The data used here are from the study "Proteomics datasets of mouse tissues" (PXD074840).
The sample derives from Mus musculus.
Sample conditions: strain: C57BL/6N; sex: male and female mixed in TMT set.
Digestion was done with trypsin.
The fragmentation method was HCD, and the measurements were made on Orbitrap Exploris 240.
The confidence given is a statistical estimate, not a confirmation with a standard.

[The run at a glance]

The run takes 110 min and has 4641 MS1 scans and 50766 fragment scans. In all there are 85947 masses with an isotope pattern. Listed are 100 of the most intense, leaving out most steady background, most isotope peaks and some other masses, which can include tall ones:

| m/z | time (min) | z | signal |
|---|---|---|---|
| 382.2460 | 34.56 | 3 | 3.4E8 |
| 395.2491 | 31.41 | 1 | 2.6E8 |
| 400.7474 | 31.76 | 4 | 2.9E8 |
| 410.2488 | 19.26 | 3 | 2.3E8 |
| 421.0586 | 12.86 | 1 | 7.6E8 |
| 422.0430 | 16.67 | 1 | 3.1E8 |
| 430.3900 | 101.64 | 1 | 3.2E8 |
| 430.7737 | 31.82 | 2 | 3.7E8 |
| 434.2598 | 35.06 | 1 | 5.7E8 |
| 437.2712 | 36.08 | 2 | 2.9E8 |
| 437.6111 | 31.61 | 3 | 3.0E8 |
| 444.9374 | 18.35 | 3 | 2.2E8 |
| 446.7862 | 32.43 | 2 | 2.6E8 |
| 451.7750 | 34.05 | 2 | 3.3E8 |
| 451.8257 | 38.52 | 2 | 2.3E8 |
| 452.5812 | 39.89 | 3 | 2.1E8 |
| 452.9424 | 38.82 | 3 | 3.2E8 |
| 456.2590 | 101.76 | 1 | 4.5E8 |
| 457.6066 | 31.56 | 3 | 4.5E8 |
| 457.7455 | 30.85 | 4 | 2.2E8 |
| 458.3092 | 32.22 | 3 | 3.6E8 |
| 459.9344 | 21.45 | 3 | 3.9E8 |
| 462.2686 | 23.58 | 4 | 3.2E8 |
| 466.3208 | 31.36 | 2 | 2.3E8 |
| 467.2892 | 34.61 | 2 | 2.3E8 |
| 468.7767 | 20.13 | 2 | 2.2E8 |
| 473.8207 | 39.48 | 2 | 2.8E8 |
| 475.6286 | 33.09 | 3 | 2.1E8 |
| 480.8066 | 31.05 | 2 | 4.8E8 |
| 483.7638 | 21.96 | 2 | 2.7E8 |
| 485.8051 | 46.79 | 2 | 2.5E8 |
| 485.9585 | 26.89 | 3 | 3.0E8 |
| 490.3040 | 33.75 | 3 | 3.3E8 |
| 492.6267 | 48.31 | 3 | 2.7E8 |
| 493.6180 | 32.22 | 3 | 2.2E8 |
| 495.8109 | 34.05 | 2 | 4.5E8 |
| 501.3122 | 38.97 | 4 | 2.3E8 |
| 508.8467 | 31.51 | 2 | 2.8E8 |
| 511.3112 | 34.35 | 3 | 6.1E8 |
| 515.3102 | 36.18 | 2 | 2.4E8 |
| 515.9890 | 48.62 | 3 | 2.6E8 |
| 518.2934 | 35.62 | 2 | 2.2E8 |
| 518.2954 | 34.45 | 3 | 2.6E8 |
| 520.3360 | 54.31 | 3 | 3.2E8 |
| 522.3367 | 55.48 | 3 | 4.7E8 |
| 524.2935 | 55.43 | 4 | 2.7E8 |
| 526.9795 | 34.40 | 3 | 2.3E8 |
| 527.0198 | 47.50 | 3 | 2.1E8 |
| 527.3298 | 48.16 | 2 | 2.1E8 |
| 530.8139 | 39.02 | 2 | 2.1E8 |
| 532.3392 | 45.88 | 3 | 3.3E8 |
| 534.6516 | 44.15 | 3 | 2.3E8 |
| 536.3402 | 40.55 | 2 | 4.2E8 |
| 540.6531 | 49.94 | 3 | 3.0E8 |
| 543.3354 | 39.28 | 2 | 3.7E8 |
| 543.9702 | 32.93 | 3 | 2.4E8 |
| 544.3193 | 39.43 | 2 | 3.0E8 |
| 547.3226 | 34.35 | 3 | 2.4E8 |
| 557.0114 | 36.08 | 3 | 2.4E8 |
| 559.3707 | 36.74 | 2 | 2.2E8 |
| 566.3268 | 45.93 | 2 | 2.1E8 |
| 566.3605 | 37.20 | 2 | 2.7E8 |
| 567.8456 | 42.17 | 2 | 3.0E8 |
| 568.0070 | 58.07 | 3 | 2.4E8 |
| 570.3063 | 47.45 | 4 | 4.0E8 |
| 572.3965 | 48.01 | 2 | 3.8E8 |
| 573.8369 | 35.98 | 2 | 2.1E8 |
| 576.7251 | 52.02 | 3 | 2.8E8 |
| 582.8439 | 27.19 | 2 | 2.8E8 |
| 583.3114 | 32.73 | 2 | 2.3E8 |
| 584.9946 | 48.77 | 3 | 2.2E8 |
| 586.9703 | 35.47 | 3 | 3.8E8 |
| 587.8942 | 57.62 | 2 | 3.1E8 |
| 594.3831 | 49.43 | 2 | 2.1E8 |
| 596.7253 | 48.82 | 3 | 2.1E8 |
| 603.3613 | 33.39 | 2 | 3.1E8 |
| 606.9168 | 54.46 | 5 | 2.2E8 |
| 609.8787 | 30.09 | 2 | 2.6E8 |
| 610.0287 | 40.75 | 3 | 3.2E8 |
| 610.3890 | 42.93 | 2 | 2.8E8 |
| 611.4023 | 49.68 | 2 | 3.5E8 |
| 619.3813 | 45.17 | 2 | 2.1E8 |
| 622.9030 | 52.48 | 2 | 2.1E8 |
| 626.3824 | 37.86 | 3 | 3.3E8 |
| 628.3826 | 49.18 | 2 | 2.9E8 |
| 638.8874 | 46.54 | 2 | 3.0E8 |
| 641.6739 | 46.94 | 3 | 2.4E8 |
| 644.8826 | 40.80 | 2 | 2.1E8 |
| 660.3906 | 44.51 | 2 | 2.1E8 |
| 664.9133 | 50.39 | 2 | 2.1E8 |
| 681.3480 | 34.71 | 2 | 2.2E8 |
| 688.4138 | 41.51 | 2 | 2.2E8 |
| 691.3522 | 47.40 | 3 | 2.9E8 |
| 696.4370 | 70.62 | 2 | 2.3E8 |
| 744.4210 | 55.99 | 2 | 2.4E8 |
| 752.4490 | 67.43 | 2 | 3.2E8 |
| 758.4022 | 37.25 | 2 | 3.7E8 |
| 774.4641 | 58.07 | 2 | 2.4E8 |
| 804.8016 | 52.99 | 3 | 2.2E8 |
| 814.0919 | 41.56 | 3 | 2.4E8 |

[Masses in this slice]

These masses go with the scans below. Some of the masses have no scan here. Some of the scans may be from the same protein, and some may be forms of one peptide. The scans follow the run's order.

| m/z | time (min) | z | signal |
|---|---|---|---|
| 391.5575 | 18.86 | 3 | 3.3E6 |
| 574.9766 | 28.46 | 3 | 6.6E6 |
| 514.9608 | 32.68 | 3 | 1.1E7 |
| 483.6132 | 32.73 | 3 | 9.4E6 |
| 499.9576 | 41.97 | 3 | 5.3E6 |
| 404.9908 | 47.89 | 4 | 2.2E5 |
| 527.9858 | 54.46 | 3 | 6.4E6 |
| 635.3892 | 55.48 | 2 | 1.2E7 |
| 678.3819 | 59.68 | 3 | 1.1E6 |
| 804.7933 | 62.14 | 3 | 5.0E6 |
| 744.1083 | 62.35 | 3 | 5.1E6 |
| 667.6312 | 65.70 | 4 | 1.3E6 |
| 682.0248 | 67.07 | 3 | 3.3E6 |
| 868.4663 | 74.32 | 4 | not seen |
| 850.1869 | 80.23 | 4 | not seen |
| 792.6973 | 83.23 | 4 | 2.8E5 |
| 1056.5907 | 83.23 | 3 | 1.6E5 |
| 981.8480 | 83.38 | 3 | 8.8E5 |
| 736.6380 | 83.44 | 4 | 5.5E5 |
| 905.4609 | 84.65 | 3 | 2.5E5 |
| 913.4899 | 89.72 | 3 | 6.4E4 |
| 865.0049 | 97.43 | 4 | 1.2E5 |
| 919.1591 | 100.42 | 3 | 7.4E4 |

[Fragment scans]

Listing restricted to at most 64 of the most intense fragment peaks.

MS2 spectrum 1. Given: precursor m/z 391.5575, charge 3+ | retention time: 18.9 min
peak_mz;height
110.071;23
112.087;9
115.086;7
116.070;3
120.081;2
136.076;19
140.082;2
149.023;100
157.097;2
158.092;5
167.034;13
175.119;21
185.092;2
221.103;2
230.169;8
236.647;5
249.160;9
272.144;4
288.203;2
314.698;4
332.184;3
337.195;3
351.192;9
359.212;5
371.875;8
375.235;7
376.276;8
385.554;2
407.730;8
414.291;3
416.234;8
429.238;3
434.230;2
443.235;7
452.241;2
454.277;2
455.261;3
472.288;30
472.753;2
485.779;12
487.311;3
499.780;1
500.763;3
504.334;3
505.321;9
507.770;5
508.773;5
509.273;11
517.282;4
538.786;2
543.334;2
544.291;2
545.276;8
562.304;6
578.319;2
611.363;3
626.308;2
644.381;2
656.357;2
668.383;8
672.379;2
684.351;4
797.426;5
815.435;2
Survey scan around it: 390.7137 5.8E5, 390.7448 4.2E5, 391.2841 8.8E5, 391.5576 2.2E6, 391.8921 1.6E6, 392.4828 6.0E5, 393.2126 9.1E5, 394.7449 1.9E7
Annotation: [(175.119, "y1"), (288.203, "y2"), (375.235, "y3"), (472.288, "y4"), (236.647, "y4++"), (314.698, "y5++"), (407.730, "y7++"), (359.212, "b1"), (416.234, "b2"), (545.276, "b3"), (351.192, "b4++"), (443.235, "b6++"), (499.780, "b7++"), (158.092, "y1-NH3"), (454.277, "y4-H2O"), (455.261, "y4-NH3"), (611.363, "y5-NH3"), (797.426, "y7-NH3"), (684.351, "b4-NH3"), (434.230, "b6-H2O++"), (517.282, "a3"), (385.554, "p-H2O+++"), (112.087, "R-NH3 immonium"), (230.169, "cleaved tag")]
Peptide call: [+229.1629]-EGERPSLR (99%)
Protein: Eukaryotic translation initiation factor 3 subunit M (Eif3m, Q99JX4)

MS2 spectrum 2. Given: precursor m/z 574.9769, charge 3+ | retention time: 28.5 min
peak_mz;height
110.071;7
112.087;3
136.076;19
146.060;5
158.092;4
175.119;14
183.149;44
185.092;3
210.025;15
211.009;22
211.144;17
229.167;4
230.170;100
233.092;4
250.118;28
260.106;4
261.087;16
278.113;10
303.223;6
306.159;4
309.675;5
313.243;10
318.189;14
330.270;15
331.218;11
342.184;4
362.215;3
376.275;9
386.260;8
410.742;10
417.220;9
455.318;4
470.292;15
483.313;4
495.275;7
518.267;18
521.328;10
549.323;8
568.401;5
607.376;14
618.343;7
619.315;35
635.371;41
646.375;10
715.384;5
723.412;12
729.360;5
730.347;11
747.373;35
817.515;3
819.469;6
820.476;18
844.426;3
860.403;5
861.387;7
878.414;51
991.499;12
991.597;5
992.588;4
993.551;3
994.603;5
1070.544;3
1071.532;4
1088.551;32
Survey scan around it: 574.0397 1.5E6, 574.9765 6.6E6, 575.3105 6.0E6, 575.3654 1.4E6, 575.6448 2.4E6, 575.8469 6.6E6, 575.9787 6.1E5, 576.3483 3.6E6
Annotation: [(175.119, "y1"), (417.220, "y4"), (518.267, "y5"), (619.315, "y6"), (747.373, "y7"), (878.414, "y8"), (991.499, "y9"), (1088.551, "y10"), (723.412, "y11++"), (278.113, "b2"), (635.371, "b3"), (318.189, "b3++"), (158.092, "y1-NH3"), (729.360, "y7-H2O"), (730.347, "y7-NH3"), (860.403, "y8-H2O"), (861.387, "y8-NH3"), (1070.544, "y10-H2O"), (1071.532, "y10-NH3"), (260.106, "b2-H2O"), (261.087, "b2-NH3"), (618.343, "b3-NH3"), (309.675, "b3-NH3++"), (250.118, "a2"), (607.376, "a3"), (183.149, "int. PI-CO"), (211.144, "int. PI"), (342.184, "int. PIM"), (455.318, "int. K[+229.1629]P"), (521.328, "int. YK[+229.1629]"), (568.401, "int. K[+229.1629]PI"), (112.087, "R-NH3 immonium"), (136.076, "Y immonium"), (230.170, "cleaved tag")]
Peptide call: NYK[+229.1629]PIMQTTGNAR (99%)
Protein: Neutral cholesterol ester hydrolase 1 (Nceh1, Q8BLF1)

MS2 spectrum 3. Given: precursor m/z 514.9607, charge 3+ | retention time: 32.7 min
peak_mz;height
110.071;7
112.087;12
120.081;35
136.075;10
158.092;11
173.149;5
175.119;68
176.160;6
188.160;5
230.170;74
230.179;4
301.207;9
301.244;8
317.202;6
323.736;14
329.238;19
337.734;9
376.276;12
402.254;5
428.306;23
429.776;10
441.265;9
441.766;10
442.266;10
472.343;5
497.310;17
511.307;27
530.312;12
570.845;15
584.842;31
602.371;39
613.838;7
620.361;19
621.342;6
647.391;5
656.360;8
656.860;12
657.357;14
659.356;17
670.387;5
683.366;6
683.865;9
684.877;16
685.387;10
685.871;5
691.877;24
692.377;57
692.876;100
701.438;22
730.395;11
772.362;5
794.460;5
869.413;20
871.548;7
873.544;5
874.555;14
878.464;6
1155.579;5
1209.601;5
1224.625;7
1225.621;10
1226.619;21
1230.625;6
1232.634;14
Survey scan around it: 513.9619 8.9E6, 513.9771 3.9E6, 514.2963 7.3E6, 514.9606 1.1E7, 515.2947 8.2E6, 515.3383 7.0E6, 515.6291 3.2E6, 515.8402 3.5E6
Annotation: [(175.119, "y1"), (772.362, "y6"), (869.413, "y7"), (613.838, "y8++"), (317.202, "b1"), (337.734, "b2++"), (429.776, "b4++"), (511.307, "b5++"), (584.842, "b6++"), (620.361, "b7++"), (684.877, "b8++"), (158.092, "y1-NH3"), (112.087, "R-NH3 immonium"), (120.081, "F immonium"), (136.075, "Y immonium"), (230.170, "cleaved tag")]
Peptide call: [+229.1629]-SK[+229.1629]PSYFAER (99%)
Protein: Annexin A4 (Anxa4, P97429)

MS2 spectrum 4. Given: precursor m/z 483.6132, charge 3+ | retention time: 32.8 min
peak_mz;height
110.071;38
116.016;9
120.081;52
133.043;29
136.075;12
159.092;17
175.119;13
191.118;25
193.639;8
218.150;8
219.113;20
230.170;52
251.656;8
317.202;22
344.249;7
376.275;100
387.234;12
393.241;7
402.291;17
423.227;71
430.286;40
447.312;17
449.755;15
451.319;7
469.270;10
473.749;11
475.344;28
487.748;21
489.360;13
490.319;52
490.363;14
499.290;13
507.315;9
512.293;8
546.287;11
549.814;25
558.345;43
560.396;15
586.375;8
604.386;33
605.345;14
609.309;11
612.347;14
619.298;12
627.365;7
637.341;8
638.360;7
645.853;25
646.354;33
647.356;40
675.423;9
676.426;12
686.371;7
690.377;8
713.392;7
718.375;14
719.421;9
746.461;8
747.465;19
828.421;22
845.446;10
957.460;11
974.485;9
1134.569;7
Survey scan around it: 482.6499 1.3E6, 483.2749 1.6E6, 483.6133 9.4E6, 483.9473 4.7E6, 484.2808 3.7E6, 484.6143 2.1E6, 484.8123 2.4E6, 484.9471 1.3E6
Annotation: [(376.275, "y1"), (475.344, "y2"), (604.386, "y3"), (193.639, "b1++"), (845.446, "b5"), (423.227, "b5++"), (974.485, "b6"), (487.748, "b6++"), (586.375, "y3-H2O"), (612.347, "b3-NH3"), (713.392, "b4-NH3"), (828.421, "b5-NH3"), (957.460, "b6-NH3"), (159.092, "W immonium"), (230.170, "cleaved tag")]
Peptide call: [+229.1629]-RWGTDEVK[+229.1629] (99%)
Protein: Annexin A4 (Anxa4, P97429)

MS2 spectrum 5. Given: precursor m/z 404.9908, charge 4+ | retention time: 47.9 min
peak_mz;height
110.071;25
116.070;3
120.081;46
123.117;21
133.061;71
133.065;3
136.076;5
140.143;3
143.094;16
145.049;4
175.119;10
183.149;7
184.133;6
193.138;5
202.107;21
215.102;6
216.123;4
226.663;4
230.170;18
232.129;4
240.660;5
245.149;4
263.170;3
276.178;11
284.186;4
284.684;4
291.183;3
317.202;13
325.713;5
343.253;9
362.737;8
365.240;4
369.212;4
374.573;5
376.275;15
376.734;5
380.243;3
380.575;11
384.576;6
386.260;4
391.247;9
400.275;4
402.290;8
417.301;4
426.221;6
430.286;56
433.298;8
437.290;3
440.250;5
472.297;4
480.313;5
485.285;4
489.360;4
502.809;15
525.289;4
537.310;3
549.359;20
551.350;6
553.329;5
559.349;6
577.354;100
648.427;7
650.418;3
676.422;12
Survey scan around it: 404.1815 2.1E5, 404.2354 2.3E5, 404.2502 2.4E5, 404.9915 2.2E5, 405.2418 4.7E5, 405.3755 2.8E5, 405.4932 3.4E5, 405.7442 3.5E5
Annotation: [(175.119, "y1"), (426.221, "y3"), (525.289, "y4"), (343.253, "b1"), (480.313, "b2"), (240.660, "b2++"), (551.350, "b3"), (276.178, "b3++"), (650.418, "b4"), (325.713, "b4++"), (110.071, "H immonium"), (230.170, "cleaved tag")]
Peptide call: [+229.1629]-LHAVVETLVNHR (90%)
Protein: Sorting nexin-1 (Snx1, Q9WV80)

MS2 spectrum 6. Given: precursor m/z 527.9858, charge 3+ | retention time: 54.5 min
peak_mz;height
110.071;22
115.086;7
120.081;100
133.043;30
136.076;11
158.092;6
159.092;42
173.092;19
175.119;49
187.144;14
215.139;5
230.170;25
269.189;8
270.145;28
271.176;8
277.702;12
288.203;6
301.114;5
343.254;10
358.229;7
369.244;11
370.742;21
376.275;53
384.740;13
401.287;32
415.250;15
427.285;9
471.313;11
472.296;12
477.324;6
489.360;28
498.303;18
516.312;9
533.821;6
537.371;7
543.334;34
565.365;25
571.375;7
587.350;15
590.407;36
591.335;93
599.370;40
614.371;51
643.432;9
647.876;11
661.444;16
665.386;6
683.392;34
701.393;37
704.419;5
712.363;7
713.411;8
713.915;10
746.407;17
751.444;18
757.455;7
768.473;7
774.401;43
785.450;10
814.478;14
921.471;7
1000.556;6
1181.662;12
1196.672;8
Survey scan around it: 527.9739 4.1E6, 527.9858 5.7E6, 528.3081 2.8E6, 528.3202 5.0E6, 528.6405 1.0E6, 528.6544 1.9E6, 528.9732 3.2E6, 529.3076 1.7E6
Annotation: [(175.119, "y1"), (288.203, "y2"), (401.287, "y3"), (516.312, "y4"), (587.350, "y5"), (701.393, "y6"), (814.478, "y7"), (1000.556, "y8"), (1196.672, "y10"), (768.473, "b4"), (384.740, "b4++"), (498.303, "b6++"), (533.821, "b7++"), (1181.662, "b8"), (591.335, "b8++"), (647.876, "b9++"), (704.419, "b10++"), (158.092, "y1-NH3"), (271.176, "y2-NH3"), (565.365, "b3-NH3"), (751.444, "b4-NH3"), (301.114, "int. NAD"), (159.092, "W immonium"), (230.170, "cleaved tag")]
Peptide call: [+229.1629]-RPVWINADILR (99%)
Protein: Protein FAM151A (Fam151a, Q8QZW3)

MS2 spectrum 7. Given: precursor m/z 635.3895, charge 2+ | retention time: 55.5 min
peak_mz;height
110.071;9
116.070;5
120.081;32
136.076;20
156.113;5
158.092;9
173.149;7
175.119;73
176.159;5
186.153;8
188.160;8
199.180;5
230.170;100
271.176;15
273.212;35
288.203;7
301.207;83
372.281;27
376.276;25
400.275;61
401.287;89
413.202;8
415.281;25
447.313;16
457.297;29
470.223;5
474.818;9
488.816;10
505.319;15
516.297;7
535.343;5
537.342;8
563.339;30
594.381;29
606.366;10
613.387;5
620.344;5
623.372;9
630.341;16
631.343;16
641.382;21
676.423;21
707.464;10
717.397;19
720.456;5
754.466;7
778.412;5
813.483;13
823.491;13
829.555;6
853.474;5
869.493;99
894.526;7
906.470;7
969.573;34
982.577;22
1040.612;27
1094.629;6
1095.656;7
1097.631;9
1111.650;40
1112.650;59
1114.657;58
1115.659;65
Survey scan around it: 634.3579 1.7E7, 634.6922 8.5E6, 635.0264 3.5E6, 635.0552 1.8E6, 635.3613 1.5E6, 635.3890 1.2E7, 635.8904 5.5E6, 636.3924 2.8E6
Annotation: [(175.119, "y1"), (288.203, "y2"), (401.287, "y3"), (813.483, "y7"), (969.573, "y9"), (301.207, "b1"), (400.275, "b2"), (457.297, "b3"), (641.382, "b5"), (754.466, "b6"), (869.493, "b7"), (982.577, "b8"), (1095.656, "b9"), (158.092, "y1-NH3"), (271.176, "y2-NH3"), (853.474, "y8-NH3"), (623.372, "b5-H2O"), (273.212, "a1"), (372.281, "a2"), (613.387, "a5"), (413.202, "int. PSLD"), (230.170, "cleaved tag")]
Peptide call: [+229.1629]-AVGPSLDLLR (99%)
Protein: Protein FAM151A (Fam151a, Q8QZW3)
Another precursor seems to contribute: [+229.1629]-AVYIFAK[+229.1629] (2+, m/z 635.40): y1 376.276, y2 447.313, b3 563.339, y3 594.381, b4 676.423, y4 707.464, b5 823.491, b6 894.526

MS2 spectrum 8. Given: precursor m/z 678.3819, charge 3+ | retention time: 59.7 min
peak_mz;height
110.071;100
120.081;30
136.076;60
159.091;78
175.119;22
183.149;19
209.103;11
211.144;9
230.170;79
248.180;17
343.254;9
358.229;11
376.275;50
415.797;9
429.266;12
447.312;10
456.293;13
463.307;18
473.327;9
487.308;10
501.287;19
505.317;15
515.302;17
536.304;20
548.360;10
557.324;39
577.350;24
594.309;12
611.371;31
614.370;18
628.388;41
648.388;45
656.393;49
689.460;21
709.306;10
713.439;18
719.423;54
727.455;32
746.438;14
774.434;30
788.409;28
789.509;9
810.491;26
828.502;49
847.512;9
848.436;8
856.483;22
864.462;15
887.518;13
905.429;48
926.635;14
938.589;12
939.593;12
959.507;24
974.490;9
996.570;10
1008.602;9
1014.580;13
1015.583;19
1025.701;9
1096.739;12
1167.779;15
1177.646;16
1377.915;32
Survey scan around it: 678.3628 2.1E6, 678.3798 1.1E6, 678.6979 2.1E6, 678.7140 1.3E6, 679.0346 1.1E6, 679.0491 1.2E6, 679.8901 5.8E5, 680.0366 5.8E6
Annotation: [(376.275, "y1"), (463.307, "y2"), (577.350, "y3"), (648.388, "y4"), (719.423, "y5"), (856.483, "y6"), (515.302, "b3"), (628.388, "b4"), (727.455, "b5"), (828.502, "b6"), (1014.580, "b7"), (1177.646, "b8"), (594.309, "y8-H2O++"), (810.491, "b6-H2O"), (996.570, "b7-H2O"), (487.308, "a3"), (209.103, "int. HA"), (110.071, "H immonium"), (136.076, "Y immonium"), (159.091, "W immonium"), (230.170, "cleaved tag")]
Peptide call: [+229.1629]-DGLLVTWYHAANSK[+229.1629] (99%)
Protein: Protein FAM151A (Fam151a, Q8QZW3)
Another precursor seems to contribute: [+229.1629]-LGPNYLQIPVNC[+57.0215]PYR (3+, m/z 678.37): y1 175.119, b4 611.371, y5 709.306, b5 774.434, b6 887.518, y7 905.429, b7 1015.583

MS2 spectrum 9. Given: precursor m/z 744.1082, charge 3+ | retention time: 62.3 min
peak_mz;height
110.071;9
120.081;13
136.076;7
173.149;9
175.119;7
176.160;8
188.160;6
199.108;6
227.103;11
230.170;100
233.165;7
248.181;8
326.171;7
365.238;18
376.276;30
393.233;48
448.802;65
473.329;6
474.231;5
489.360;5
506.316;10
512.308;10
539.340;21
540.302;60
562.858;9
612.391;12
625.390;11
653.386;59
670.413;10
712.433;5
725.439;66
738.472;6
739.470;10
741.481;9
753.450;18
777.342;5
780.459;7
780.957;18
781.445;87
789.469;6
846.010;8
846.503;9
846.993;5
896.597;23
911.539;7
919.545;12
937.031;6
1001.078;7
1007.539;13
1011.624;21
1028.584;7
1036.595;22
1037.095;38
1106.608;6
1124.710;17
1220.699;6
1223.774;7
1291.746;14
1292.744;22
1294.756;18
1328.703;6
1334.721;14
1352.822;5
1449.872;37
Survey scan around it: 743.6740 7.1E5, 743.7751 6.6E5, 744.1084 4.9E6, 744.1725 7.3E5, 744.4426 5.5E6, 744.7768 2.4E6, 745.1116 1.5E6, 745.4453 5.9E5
Annotation: [(376.276, "y1"), (539.340, "y2"), (896.597, "y3"), (448.802, "y3++"), (1011.624, "y4"), (506.316, "y4++"), (1124.710, "y5"), (562.858, "y5++"), (1223.774, "y6"), (612.391, "y6++"), (1352.822, "y7"), (1449.872, "y8"), (725.439, "y8++"), (789.469, "y9++"), (846.010, "y10++"), (919.545, "y11++"), (393.233, "b1"), (540.302, "b2"), (653.386, "b3"), (781.445, "b4"), (1007.539, "b6"), (1106.608, "b7"), (1334.721, "b9"), (780.459, "y9-H2O++"), (780.957, "y9-NH3++"), (365.238, "a1"), (512.308, "a2"), (625.390, "a3"), (753.450, "a4"), (199.108, "int. PE-CO"), (227.103, "int. PE"), (326.171, "int. PEV"), (911.539, "int. PEVLDK[+229.1629]"), (120.081, "F immonium"), (136.076, "Y immonium"), (230.170, "cleaved tag")]
Peptide call: [+229.1629]-YFLQPEVLDK[+229.1629]YK[+229.1629] (99%)
Protein: Neutral cholesterol ester hydrolase 1 (Nceh1, Q8BLF1)

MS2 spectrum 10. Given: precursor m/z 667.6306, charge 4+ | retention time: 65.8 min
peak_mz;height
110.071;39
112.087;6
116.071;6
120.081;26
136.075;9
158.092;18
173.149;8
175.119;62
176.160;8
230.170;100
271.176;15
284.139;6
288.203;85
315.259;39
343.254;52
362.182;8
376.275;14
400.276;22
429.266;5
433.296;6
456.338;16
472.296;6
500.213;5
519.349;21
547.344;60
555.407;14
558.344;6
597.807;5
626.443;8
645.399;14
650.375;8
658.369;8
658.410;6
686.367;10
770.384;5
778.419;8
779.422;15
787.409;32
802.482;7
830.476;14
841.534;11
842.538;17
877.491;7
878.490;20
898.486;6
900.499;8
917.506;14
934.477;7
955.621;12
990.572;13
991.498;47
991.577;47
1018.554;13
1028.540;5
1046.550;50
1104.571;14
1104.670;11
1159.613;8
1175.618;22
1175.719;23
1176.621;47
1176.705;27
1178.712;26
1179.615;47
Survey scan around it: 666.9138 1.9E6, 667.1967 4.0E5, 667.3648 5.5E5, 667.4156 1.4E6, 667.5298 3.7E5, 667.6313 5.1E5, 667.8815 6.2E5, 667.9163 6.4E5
Annotation: [(376.275, "y1"), (650.375, "y9++"), (991.577, "y15++"), (429.266, "b2"), (686.367, "b4"), (900.499, "b6"), (472.296, "y6-NH3++"), (658.369, "a4"), (110.071, "H immonium"), (112.087, "R-NH3 immonium"), (230.170, "cleaved tag")]
Peptide call: [+229.1629]-AQQEITVQQLMAHLDSIRK[+229.1629] (55%); alternatively [+229.1629]-LFSVPDFVGDAC[+57.0215]K[+229.1629]AIASRVR via the M+1 peak (10%)
More than one sequence is compatible with the scan.
Protein: Coiled-coil domain-containing protein 90B, mitochondrial (Ccdc90b, Q8C3X2), if the peptide is right
Another precursor seems to contribute: [+229.1629]-ILVATNLFGR (2+, m/z 666.91): y1 175.119, b2 456.338, b3 555.407, b4 626.443, y7 778.419, b6 841.534, y8 877.491, y9 990.572

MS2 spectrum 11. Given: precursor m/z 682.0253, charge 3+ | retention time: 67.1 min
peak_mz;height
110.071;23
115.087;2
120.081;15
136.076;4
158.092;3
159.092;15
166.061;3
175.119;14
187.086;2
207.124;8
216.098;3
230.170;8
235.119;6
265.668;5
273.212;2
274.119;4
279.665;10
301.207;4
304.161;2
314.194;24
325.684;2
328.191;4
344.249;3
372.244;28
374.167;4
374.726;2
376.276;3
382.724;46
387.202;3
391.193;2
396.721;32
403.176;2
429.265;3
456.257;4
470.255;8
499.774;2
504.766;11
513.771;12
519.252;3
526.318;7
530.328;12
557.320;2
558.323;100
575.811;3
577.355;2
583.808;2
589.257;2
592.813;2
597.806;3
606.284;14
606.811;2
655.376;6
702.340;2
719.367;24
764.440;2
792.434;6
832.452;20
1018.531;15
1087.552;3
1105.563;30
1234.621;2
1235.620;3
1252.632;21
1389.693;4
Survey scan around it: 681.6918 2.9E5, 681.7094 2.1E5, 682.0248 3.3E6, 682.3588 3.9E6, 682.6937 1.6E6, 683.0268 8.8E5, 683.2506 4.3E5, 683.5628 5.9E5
Annotation: [(175.119, "y1"), (304.161, "y2"), (391.193, "y3"), (519.252, "y4"), (606.284, "y5"), (719.367, "y6"), (832.452, "y7"), (1018.531, "y8"), (1105.563, "y9"), (1252.632, "y10"), (1389.693, "y11"), (301.207, "b1"), (372.244, "b2"), (558.323, "b3"), (655.376, "b4"), (792.434, "b5"), (396.721, "b5++"), (470.255, "b6++"), (513.771, "b7++"), (606.811, "b8++"), (158.092, "y1-NH3"), (374.167, "y3-NH3"), (589.257, "y5-NH3"), (702.340, "y6-NH3"), (1087.552, "y9-H2O"), (1234.621, "y10-H2O"), (504.766, "b7-H2O++"), (597.806, "b8-H2O++"), (273.212, "a1"), (344.249, "a2"), (530.328, "a3"), (764.440, "a5"), (207.124, "int. PH-CO"), (216.098, "int. SQ"), (235.119, "int. PH"), (274.119, "int. SW"), (387.202, "int. SWL"), (110.071, "H immonium"), (120.081, "F immonium"), (159.092, "W immonium"), (230.170, "cleaved tag"), (1235.620, "y10-H2O isotope")]
Peptide call: [+229.1629]-AAWPHFSWLLSQSER (99%)
Protein: Protein FAM151A (Fam151a, Q8QZW3)

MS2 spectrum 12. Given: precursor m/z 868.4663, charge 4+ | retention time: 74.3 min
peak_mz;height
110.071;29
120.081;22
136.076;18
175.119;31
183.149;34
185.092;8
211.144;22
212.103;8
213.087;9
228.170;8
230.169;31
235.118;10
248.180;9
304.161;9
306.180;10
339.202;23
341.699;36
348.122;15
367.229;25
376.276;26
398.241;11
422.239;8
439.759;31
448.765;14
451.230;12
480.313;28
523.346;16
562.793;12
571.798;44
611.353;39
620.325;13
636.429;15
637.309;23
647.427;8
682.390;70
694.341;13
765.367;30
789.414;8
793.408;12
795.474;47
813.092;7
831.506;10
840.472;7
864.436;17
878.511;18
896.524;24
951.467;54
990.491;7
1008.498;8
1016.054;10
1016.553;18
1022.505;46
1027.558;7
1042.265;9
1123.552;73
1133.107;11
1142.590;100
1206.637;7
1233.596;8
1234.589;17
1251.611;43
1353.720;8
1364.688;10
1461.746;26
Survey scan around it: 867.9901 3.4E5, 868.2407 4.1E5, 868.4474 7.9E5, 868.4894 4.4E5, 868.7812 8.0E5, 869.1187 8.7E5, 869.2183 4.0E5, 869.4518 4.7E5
Annotation: [(376.276, "y1"), (523.346, "y2"), (636.429, "y3"), (611.353, "y8++"), (1016.054, "y16++"), (1133.107, "y18++"), (694.341, "b3"), (793.408, "b4"), (1008.498, "b6"), (1206.637, "b8"), (480.313, "y6-H2O++"), (990.491, "b6-H2O"), (110.071, "H immonium"), (120.081, "F immonium"), (136.076, "Y immonium"), (230.169, "cleaved tag"), (1016.553, "y16++ isotope")]
Peptide call: [+229.1629]-WYDVQSVVPHPGSRPDSLEDDLILFK[+229.1629] (90%)
Protein: Complement factor D (Cfd, P03953)
Another precursor seems to contribute: [+229.1629]-HLMALTMDPLQTASVQWFER (3+, m/z 868.45): y1 175.119, y2 304.161, y3 451.230, y4 637.309, b4 682.390, y5 765.367, b5 795.474, y6 864.436, b6 896.524, y7 951.467, y8 1022.505, b7 1027.558, y9 1123.552, b8 1142.590, y10 1251.611, y11 1364.688, y12 1461.746

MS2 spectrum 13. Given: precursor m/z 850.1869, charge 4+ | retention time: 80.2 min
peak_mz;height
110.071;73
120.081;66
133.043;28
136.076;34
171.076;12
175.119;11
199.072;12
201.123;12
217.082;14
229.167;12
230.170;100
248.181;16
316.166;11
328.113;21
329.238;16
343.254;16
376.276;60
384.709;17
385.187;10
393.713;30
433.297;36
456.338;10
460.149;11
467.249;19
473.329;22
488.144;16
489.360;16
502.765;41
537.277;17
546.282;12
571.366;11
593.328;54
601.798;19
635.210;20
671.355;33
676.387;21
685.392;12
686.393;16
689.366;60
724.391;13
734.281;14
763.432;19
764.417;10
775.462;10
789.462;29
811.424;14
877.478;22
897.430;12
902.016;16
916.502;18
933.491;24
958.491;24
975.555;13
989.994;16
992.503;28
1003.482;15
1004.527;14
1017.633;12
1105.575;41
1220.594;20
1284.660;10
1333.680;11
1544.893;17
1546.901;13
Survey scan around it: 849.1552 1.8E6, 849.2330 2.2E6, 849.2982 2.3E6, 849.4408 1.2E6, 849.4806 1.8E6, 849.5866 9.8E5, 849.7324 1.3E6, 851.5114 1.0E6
Annotation: [(376.276, "y1"), (433.297, "y2"), (593.328, "y3"), (763.432, "y5"), (877.478, "y6"), (992.503, "y7"), (1105.575, "y8"), (329.238, "b1"), (689.366, "b5"), (933.491, "b7"), (1004.527, "b8"), (1220.594, "b10"), (1333.680, "b11"), (671.355, "b5-H2O"), (316.166, "int. PFA"), (328.113, "int. PDD"), (488.144, "int. PDDC[+57.0215]"), (635.210, "int. PDDC[+57.0215]F"), (734.281, "int. PDDC[+57.0215]FV"), (120.081, "F immonium"), (133.043, "C(cam) immonium"), (230.170, "cleaved tag")]
Peptide call: [+229.1629]-VADSSPFASELLIPDDC[+57.0215]FVLDNGLC[+57.0215]GK[+229.1629] (90%)
Protein: Macrophage-capping protein (Capg, Q99LB4)

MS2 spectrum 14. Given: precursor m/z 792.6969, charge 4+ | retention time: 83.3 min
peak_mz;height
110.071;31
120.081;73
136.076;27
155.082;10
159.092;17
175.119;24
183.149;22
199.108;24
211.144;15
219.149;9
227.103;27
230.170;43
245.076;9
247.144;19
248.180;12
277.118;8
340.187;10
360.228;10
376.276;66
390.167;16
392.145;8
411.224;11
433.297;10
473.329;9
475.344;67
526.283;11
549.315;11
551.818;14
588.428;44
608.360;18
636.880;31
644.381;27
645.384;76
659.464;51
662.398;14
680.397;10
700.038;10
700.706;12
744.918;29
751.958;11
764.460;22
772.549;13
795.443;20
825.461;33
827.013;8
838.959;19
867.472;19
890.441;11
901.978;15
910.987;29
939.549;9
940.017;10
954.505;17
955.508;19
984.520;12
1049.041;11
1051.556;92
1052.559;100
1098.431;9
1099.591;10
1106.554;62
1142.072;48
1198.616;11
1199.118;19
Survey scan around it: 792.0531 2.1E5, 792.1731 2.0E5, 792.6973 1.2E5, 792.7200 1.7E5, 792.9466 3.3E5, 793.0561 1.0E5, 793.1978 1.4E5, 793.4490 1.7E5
Annotation: [(376.276, "y1"), (475.344, "y2"), (588.428, "y3"), (659.464, "y4"), (772.549, "y5"), (636.880, "b7++"), (680.397, "b8++"), (744.918, "b9++"), (795.443, "b10++"), (838.959, "b11++"), (867.472, "b12++"), (910.987, "b13++"), (984.520, "b14++"), (1049.041, "b15++"), (1106.554, "b16++"), (1142.072, "b17++"), (1198.616, "b18++"), (901.978, "b13-H2O++"), (245.076, "int. ED"), (277.118, "int. FE"), (392.145, "int. FED"), (120.081, "F immonium"), (230.170, "cleaved tag"), (1199.118, "b18++ isotope")]
Peptide call: [+229.1629]-DIEQSIK[+229.1629]SETSGSFEDALLAIVK[+229.1629] (99%)
Protein: Annexin A4 (Anxa4, P97429)

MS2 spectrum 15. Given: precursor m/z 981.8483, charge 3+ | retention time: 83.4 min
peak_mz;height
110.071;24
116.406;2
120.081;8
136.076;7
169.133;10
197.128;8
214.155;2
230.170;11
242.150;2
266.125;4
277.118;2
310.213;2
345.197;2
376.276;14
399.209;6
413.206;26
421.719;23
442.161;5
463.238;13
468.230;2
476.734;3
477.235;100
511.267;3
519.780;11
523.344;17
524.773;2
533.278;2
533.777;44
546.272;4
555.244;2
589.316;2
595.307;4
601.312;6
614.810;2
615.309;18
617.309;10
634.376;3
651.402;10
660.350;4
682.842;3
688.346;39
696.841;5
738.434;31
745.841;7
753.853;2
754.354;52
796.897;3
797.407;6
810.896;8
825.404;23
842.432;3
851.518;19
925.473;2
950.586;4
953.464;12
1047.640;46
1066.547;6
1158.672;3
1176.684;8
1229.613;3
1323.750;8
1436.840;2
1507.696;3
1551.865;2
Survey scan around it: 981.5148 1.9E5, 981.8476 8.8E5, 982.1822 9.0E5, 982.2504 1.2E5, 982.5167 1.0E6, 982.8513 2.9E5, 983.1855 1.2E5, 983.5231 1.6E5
Annotation: [(376.276, "y1"), (523.344, "y2"), (651.402, "y3"), (738.434, "y4"), (851.518, "y5"), (950.586, "y6"), (1047.640, "y7"), (1176.684, "y8"), (1323.750, "y9"), (1436.840, "y10"), (1551.865, "y11"), (345.197, "b1"), (546.272, "b3"), (617.309, "b4"), (688.346, "b5"), (825.404, "b6"), (413.206, "b6++"), (953.464, "b7"), (477.235, "b7++"), (1066.547, "b8"), (533.777, "b8++"), (1229.613, "b9"), (615.309, "b9++"), (696.841, "b10++"), (1507.696, "b11"), (754.354, "b11++"), (810.896, "b12++"), (634.376, "y3-NH3"), (1158.672, "y8-H2O"), (468.230, "b7-H2O++"), (524.773, "b8-H2O++"), (745.841, "b11-NH3++"), (589.316, "a4"), (660.350, "a5"), (797.407, "a6"), (925.473, "a7"), (169.133, "int. PV-CO"), (197.128, "int. PV"), (214.155, "int. QI-CO"), (242.150, "int. QI"), (266.125, "int. HQ"), (277.118, "int. FE"), (310.213, "int. PVL"), (442.161, "int. YYD"), (555.244, "int. IYYD"), (110.071, "H immonium"), (120.081, "F immonium"), (136.076, "Y immonium"), (230.170, "cleaved tag")]
Peptide call: [+229.1629]-DNSAAHQIYYDLFEPVLSQFK[+229.1629] (99%)
Protein: Protein FAM151A (Fam151a, Q8QZW3)

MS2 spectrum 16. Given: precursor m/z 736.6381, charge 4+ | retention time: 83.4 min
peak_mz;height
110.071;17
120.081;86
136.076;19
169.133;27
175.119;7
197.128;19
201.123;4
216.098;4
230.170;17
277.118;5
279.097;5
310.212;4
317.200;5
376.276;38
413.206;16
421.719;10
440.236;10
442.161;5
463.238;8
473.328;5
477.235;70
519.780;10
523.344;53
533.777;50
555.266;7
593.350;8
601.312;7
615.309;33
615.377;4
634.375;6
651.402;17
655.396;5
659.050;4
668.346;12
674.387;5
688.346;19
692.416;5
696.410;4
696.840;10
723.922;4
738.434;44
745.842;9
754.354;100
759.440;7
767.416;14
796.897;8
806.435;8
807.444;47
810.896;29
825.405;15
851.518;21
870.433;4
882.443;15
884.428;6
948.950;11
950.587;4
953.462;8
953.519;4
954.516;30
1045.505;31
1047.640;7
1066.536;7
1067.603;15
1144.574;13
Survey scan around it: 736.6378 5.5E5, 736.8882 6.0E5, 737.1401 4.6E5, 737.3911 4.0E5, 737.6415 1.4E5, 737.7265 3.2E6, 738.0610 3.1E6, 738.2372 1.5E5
The same neutral mass as scan 15, in a different charge state and at about the same time. Shared peaks include that scan's b12++, y1, y2, y3, y4, y5, y6 and y7.
Annotation: [(376.276, "y1"), (523.344, "y2"), (651.402, "y3"), (738.434, "y4"), (851.518, "y5"), (950.587, "y6"), (1047.640, "y7"), (688.346, "b5"), (825.405, "b6"), (413.206, "b6++"), (953.462, "b7"), (477.235, "b7++"), (533.777, "b8++"), (615.309, "b9++"), (696.840, "b10++"), (754.354, "b11++"), (810.896, "b12++"), (884.428, "b13++"), (948.950, "b14++"), (634.375, "y3-NH3"), (745.842, "b11-NH3++"), (317.200, "a1"), (169.133, "int. PV-CO"), (197.128, "int. PV"), (201.123, "int. LS"), (216.098, "int. SQ"), (277.118, "int. FE"), (279.097, "int. YD"), (310.212, "int. PVL"), (442.161, "int. YYD"), (110.071, "H immonium"), (120.081, "F immonium"), (136.076, "Y immonium"), (230.170, "cleaved tag")]
Peptide call: [+229.1629]-DNSAAHQIYYDLFEPVLSQFK[+229.1629] (99%)
Protein: Protein FAM151A (Fam151a, Q8QZW3)

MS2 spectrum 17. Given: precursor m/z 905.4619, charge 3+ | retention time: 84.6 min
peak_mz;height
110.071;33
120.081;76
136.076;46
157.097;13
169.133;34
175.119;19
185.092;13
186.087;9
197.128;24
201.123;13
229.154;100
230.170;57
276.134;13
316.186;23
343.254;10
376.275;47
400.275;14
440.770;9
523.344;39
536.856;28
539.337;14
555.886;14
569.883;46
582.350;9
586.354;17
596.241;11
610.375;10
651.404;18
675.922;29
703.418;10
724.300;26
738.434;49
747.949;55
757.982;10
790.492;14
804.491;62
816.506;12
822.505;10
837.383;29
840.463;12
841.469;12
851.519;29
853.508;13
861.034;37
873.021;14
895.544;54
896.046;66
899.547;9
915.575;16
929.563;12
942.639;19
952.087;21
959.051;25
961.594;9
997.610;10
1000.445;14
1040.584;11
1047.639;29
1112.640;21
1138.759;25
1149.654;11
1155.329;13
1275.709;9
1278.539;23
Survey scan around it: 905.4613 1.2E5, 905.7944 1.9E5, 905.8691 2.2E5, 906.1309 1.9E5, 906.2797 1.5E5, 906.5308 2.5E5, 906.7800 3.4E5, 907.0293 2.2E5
Compared with scan 15, the neutral mass is about 229.16 Da lighter. Recurring here: scan 15's y1, y2, y3, y4, y5 and y7. Shifted by that mass: that scan's b6 to 596.241, b7 to 724.300, b8 to 837.383, b9 to 1000.445, b11 to 1278.539.
Annotation: [(376.275, "y1"), (523.344, "y2"), (651.404, "y3"), (738.434, "y4"), (851.519, "y5"), (1047.639, "y7"), (596.241, "b6"), (724.300, "b7"), (837.383, "b8"), (1000.445, "b9"), (1278.539, "b11"), (110.071, "H immonium"), (120.081, "F immonium"), (136.076, "Y immonium"), (230.170, "cleaved tag")]
Peptide call: DNSAAHQIYYDLFEPVLSQFK[+229.1629] (99%)
Protein: Protein FAM151A (Fam151a, Q8QZW3)

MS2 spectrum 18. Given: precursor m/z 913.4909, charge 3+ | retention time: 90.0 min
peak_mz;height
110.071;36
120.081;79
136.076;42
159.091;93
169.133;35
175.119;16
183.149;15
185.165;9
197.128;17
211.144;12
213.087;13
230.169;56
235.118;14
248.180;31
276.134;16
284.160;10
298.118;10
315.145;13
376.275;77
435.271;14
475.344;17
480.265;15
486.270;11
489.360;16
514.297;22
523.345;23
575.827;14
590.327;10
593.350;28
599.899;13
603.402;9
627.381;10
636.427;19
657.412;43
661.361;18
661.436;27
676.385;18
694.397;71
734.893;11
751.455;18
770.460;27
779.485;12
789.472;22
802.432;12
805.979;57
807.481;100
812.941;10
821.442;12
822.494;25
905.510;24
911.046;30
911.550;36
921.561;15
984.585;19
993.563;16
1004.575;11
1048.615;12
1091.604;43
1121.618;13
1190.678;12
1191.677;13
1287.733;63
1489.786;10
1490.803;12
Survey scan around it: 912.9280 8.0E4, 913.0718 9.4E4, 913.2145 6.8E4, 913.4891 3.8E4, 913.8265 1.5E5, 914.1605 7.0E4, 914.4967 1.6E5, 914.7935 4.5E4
Annotation: [(175.119, "y1"), (435.271, "y3"), (661.436, "y5"), (905.510, "y7"), (1004.575, "y8"), (1091.604, "y9"), (1190.678, "y10"), (1287.733, "y11"), (1489.786, "y13"), (480.265, "b2"), (593.350, "b3"), (694.397, "b4"), (807.481, "b5"), (993.563, "b6"), (1121.618, "b7"), (676.385, "b4-H2O"), (789.472, "b5-H2O"), (779.485, "a5"), (169.133, "int. PV-CO"), (197.128, "int. PV"), (213.087, "int. DP"), (284.160, "int. PVS"), (315.145, "int. WQ"), (120.081, "F immonium"), (136.076, "Y immonium"), (159.091, "W immonium"), (230.169, "cleaved tag"), (1191.677, "y10 isotope")]
Peptide call: [+229.1629]-YSLTLWQGASDPVSVEDLLFIR (99%)
Protein: Protein FAM151A (Fam151a, Q8QZW3)

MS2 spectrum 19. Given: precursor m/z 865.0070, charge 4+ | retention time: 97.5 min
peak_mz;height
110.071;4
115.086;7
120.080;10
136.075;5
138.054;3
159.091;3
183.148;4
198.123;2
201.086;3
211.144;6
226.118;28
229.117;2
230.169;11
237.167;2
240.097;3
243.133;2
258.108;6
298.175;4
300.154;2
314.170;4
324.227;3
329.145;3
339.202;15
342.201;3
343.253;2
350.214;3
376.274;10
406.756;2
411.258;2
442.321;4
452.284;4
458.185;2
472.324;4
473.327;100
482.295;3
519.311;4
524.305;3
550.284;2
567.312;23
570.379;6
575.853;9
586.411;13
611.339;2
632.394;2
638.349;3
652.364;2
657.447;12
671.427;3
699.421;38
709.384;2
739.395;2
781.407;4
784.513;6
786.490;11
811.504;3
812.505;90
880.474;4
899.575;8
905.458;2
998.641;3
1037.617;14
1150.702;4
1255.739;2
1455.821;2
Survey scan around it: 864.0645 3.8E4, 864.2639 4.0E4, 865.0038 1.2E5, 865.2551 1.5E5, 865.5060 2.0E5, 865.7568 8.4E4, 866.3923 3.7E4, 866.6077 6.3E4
Annotation: [(376.274, "y1"), (473.327, "y2"), (237.167, "y2++"), (586.411, "y3"), (657.447, "y4"), (786.490, "y5"), (899.575, "y6"), (998.641, "y7"), (1255.739, "y9"), (1455.821, "y11"), (343.253, "b1"), (442.321, "b2"), (570.379, "b3"), (699.421, "b4"), (812.505, "b5"), (1037.617, "b7"), (1150.702, "b8"), (671.427, "a4"), (784.513, "a5"), (183.148, "int. IP-CO"), (198.123, "int. PQ-CO"), (201.086, "int. AE"), (211.144, "int. IP"), (226.118, "int. PQ"), (229.117, "int. LD"), (240.097, "int. QE-H2O"), (243.133, "int. EI"), (258.108, "int. QE"), (298.175, "int. SPL"), (300.154, "int. LDA"), (314.170, "int. IAE"), (324.227, "int. PLI"), (329.145, "int. AEQ"), (339.202, "int. IPQ"), (342.201, "int. LLD"), (411.258, "int. SPLI"), (452.284, "int. IPQL"), (458.185, "int. AEQE"), (524.305, "int. PLIAE"), (567.312, "int. PQLLD"), (638.349, "int. PQLLDA"), (652.364, "int. PLIAEQ"), (230.169, "cleaved tag")]
Peptide call: [+229.1629]-IVQEIPQLLDAAASPLIAEQEVLEALPK[+229.1629] (99%)
Protein: Neutral cholesterol ester hydrolase 1 (Nceh1, Q8BLF1)

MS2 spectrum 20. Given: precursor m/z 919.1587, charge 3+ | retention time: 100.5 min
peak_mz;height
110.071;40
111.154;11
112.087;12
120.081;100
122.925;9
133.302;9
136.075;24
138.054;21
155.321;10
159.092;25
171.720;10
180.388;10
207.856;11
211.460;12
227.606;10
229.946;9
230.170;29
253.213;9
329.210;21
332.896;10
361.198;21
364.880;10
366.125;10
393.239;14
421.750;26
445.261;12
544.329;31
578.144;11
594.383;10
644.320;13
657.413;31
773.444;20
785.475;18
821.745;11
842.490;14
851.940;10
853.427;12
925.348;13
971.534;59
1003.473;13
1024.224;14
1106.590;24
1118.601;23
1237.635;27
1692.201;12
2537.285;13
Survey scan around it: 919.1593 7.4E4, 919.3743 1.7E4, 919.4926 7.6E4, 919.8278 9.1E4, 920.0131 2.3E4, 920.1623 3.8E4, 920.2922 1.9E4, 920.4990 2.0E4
Annotation: [(361.198, "y2"), (773.444, "y5"), (1106.590, "y7"), (1237.635, "y8"), (445.261, "b2"), (544.329, "b3"), (657.413, "b4"), (785.475, "b5"), (842.490, "b6"), (971.534, "b7"), (1118.601, "b8"), (112.087, "R-NH3 immonium"), (120.081, "F immonium"), (159.092, "W immonium"), (230.170, "cleaved tag")]
Peptide call: [+229.1629]-SQVIQGEFLSSLMWFWILWR (99%)
Protein: NADH dehydrogenase [ubiquinone] 1 beta subcomplex subunit 2, mitochondrial (Ndufb2, Q9CPU2)

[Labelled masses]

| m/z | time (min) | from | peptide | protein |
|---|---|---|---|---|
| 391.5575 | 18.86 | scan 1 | [+229.1629]-EGERPSLR | Eif3m |
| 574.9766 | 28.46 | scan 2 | NYK[+229.1629]PIMQTTGNAR | Nceh1 |
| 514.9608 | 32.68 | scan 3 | [+229.1629]-SK[+229.1629]PSYFAER | Anxa4 |
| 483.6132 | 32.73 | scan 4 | [+229.1629]-RWGTDEVK[+229.1629] | Anxa4 |
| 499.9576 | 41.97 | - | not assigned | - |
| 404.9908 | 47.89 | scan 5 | [+229.1629]-LHAVVETLVNHR | Snx1 |
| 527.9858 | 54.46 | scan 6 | [+229.1629]-RPVWINADILR | Fam151a |
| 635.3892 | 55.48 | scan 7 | [+229.1629]-AVGPSLDLLR | Fam151a |
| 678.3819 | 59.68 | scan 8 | [+229.1629]-DGLLVTWYHAANSK[+229.1629] | Fam151a |
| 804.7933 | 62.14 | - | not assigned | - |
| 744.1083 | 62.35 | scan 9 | [+229.1629]-YFLQPEVLDK[+229.1629]YK[+229.1629] | Nceh1 |
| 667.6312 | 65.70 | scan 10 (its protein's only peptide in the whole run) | [+229.1629]-AQQEITVQQLMAHLDSIRK[+229.1629] (uncertain) | Ccdc90b, if the peptide is right (rests on one peptide) |
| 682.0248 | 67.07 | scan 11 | [+229.1629]-AAWPHFSWLLSQSER | Fam151a |
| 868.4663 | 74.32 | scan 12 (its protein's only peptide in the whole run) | [+229.1629]-WYDVQSVVPHPGSRPDSLEDDLILFK[+229.1629] | Cfd (rests on one peptide) |
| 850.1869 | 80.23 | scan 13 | [+229.1629]-VADSSPFASELLIPDDC[+57.0215]FVLDNGLC[+57.0215]GK[+229.1629] | Capg |
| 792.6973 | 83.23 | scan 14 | [+229.1629]-DIEQSIK[+229.1629]SETSGSFEDALLAIVK[+229.1629] | Anxa4 |
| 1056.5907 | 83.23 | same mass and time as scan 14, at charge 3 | [+229.1629]-DIEQSIK[+229.1629]SETSGSFEDALLAIVK[+229.1629] | Anxa4 |
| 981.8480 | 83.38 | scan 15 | [+229.1629]-DNSAAHQIYYDLFEPVLSQFK[+229.1629] | Fam151a |
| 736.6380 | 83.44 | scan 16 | [+229.1629]-DNSAAHQIYYDLFEPVLSQFK[+229.1629] | Fam151a |
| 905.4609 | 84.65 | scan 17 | DNSAAHQIYYDLFEPVLSQFK[+229.1629] | Fam151a |
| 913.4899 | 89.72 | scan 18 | [+229.1629]-YSLTLWQGASDPVSVEDLLFIR | Fam151a |
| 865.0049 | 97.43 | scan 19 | [+229.1629]-IVQEIPQLLDAAASPLIAEQEVLEALPK[+229.1629] | Nceh1 |
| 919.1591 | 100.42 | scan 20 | [+229.1629]-SQVIQGEFLSSLMWFWILWR | Ndufb2 |

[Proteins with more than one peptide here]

- Scans 2, 9 and 19: 3 peptides of Neutral cholesterol ester hydrolase 1 (Nceh1, Q8BLF1). These scans cover residues 168-179 and 299-339 of its 408 residues.
- Scans 3, 4 and 14: 3 peptides of Annexin A4 (Anxa4, P97429). These scans cover residues 185-192, 219-241 and 245-253 of its 319 residues.
- Scans 6, 7, 8, 11, 15, 16, 17 and 18: 6 peptides of Protein FAM151A (Fam151a, Q8QZW3). These scans cover residues 70-83, 153-162, 172-182 and 257-314 of its 608 residues.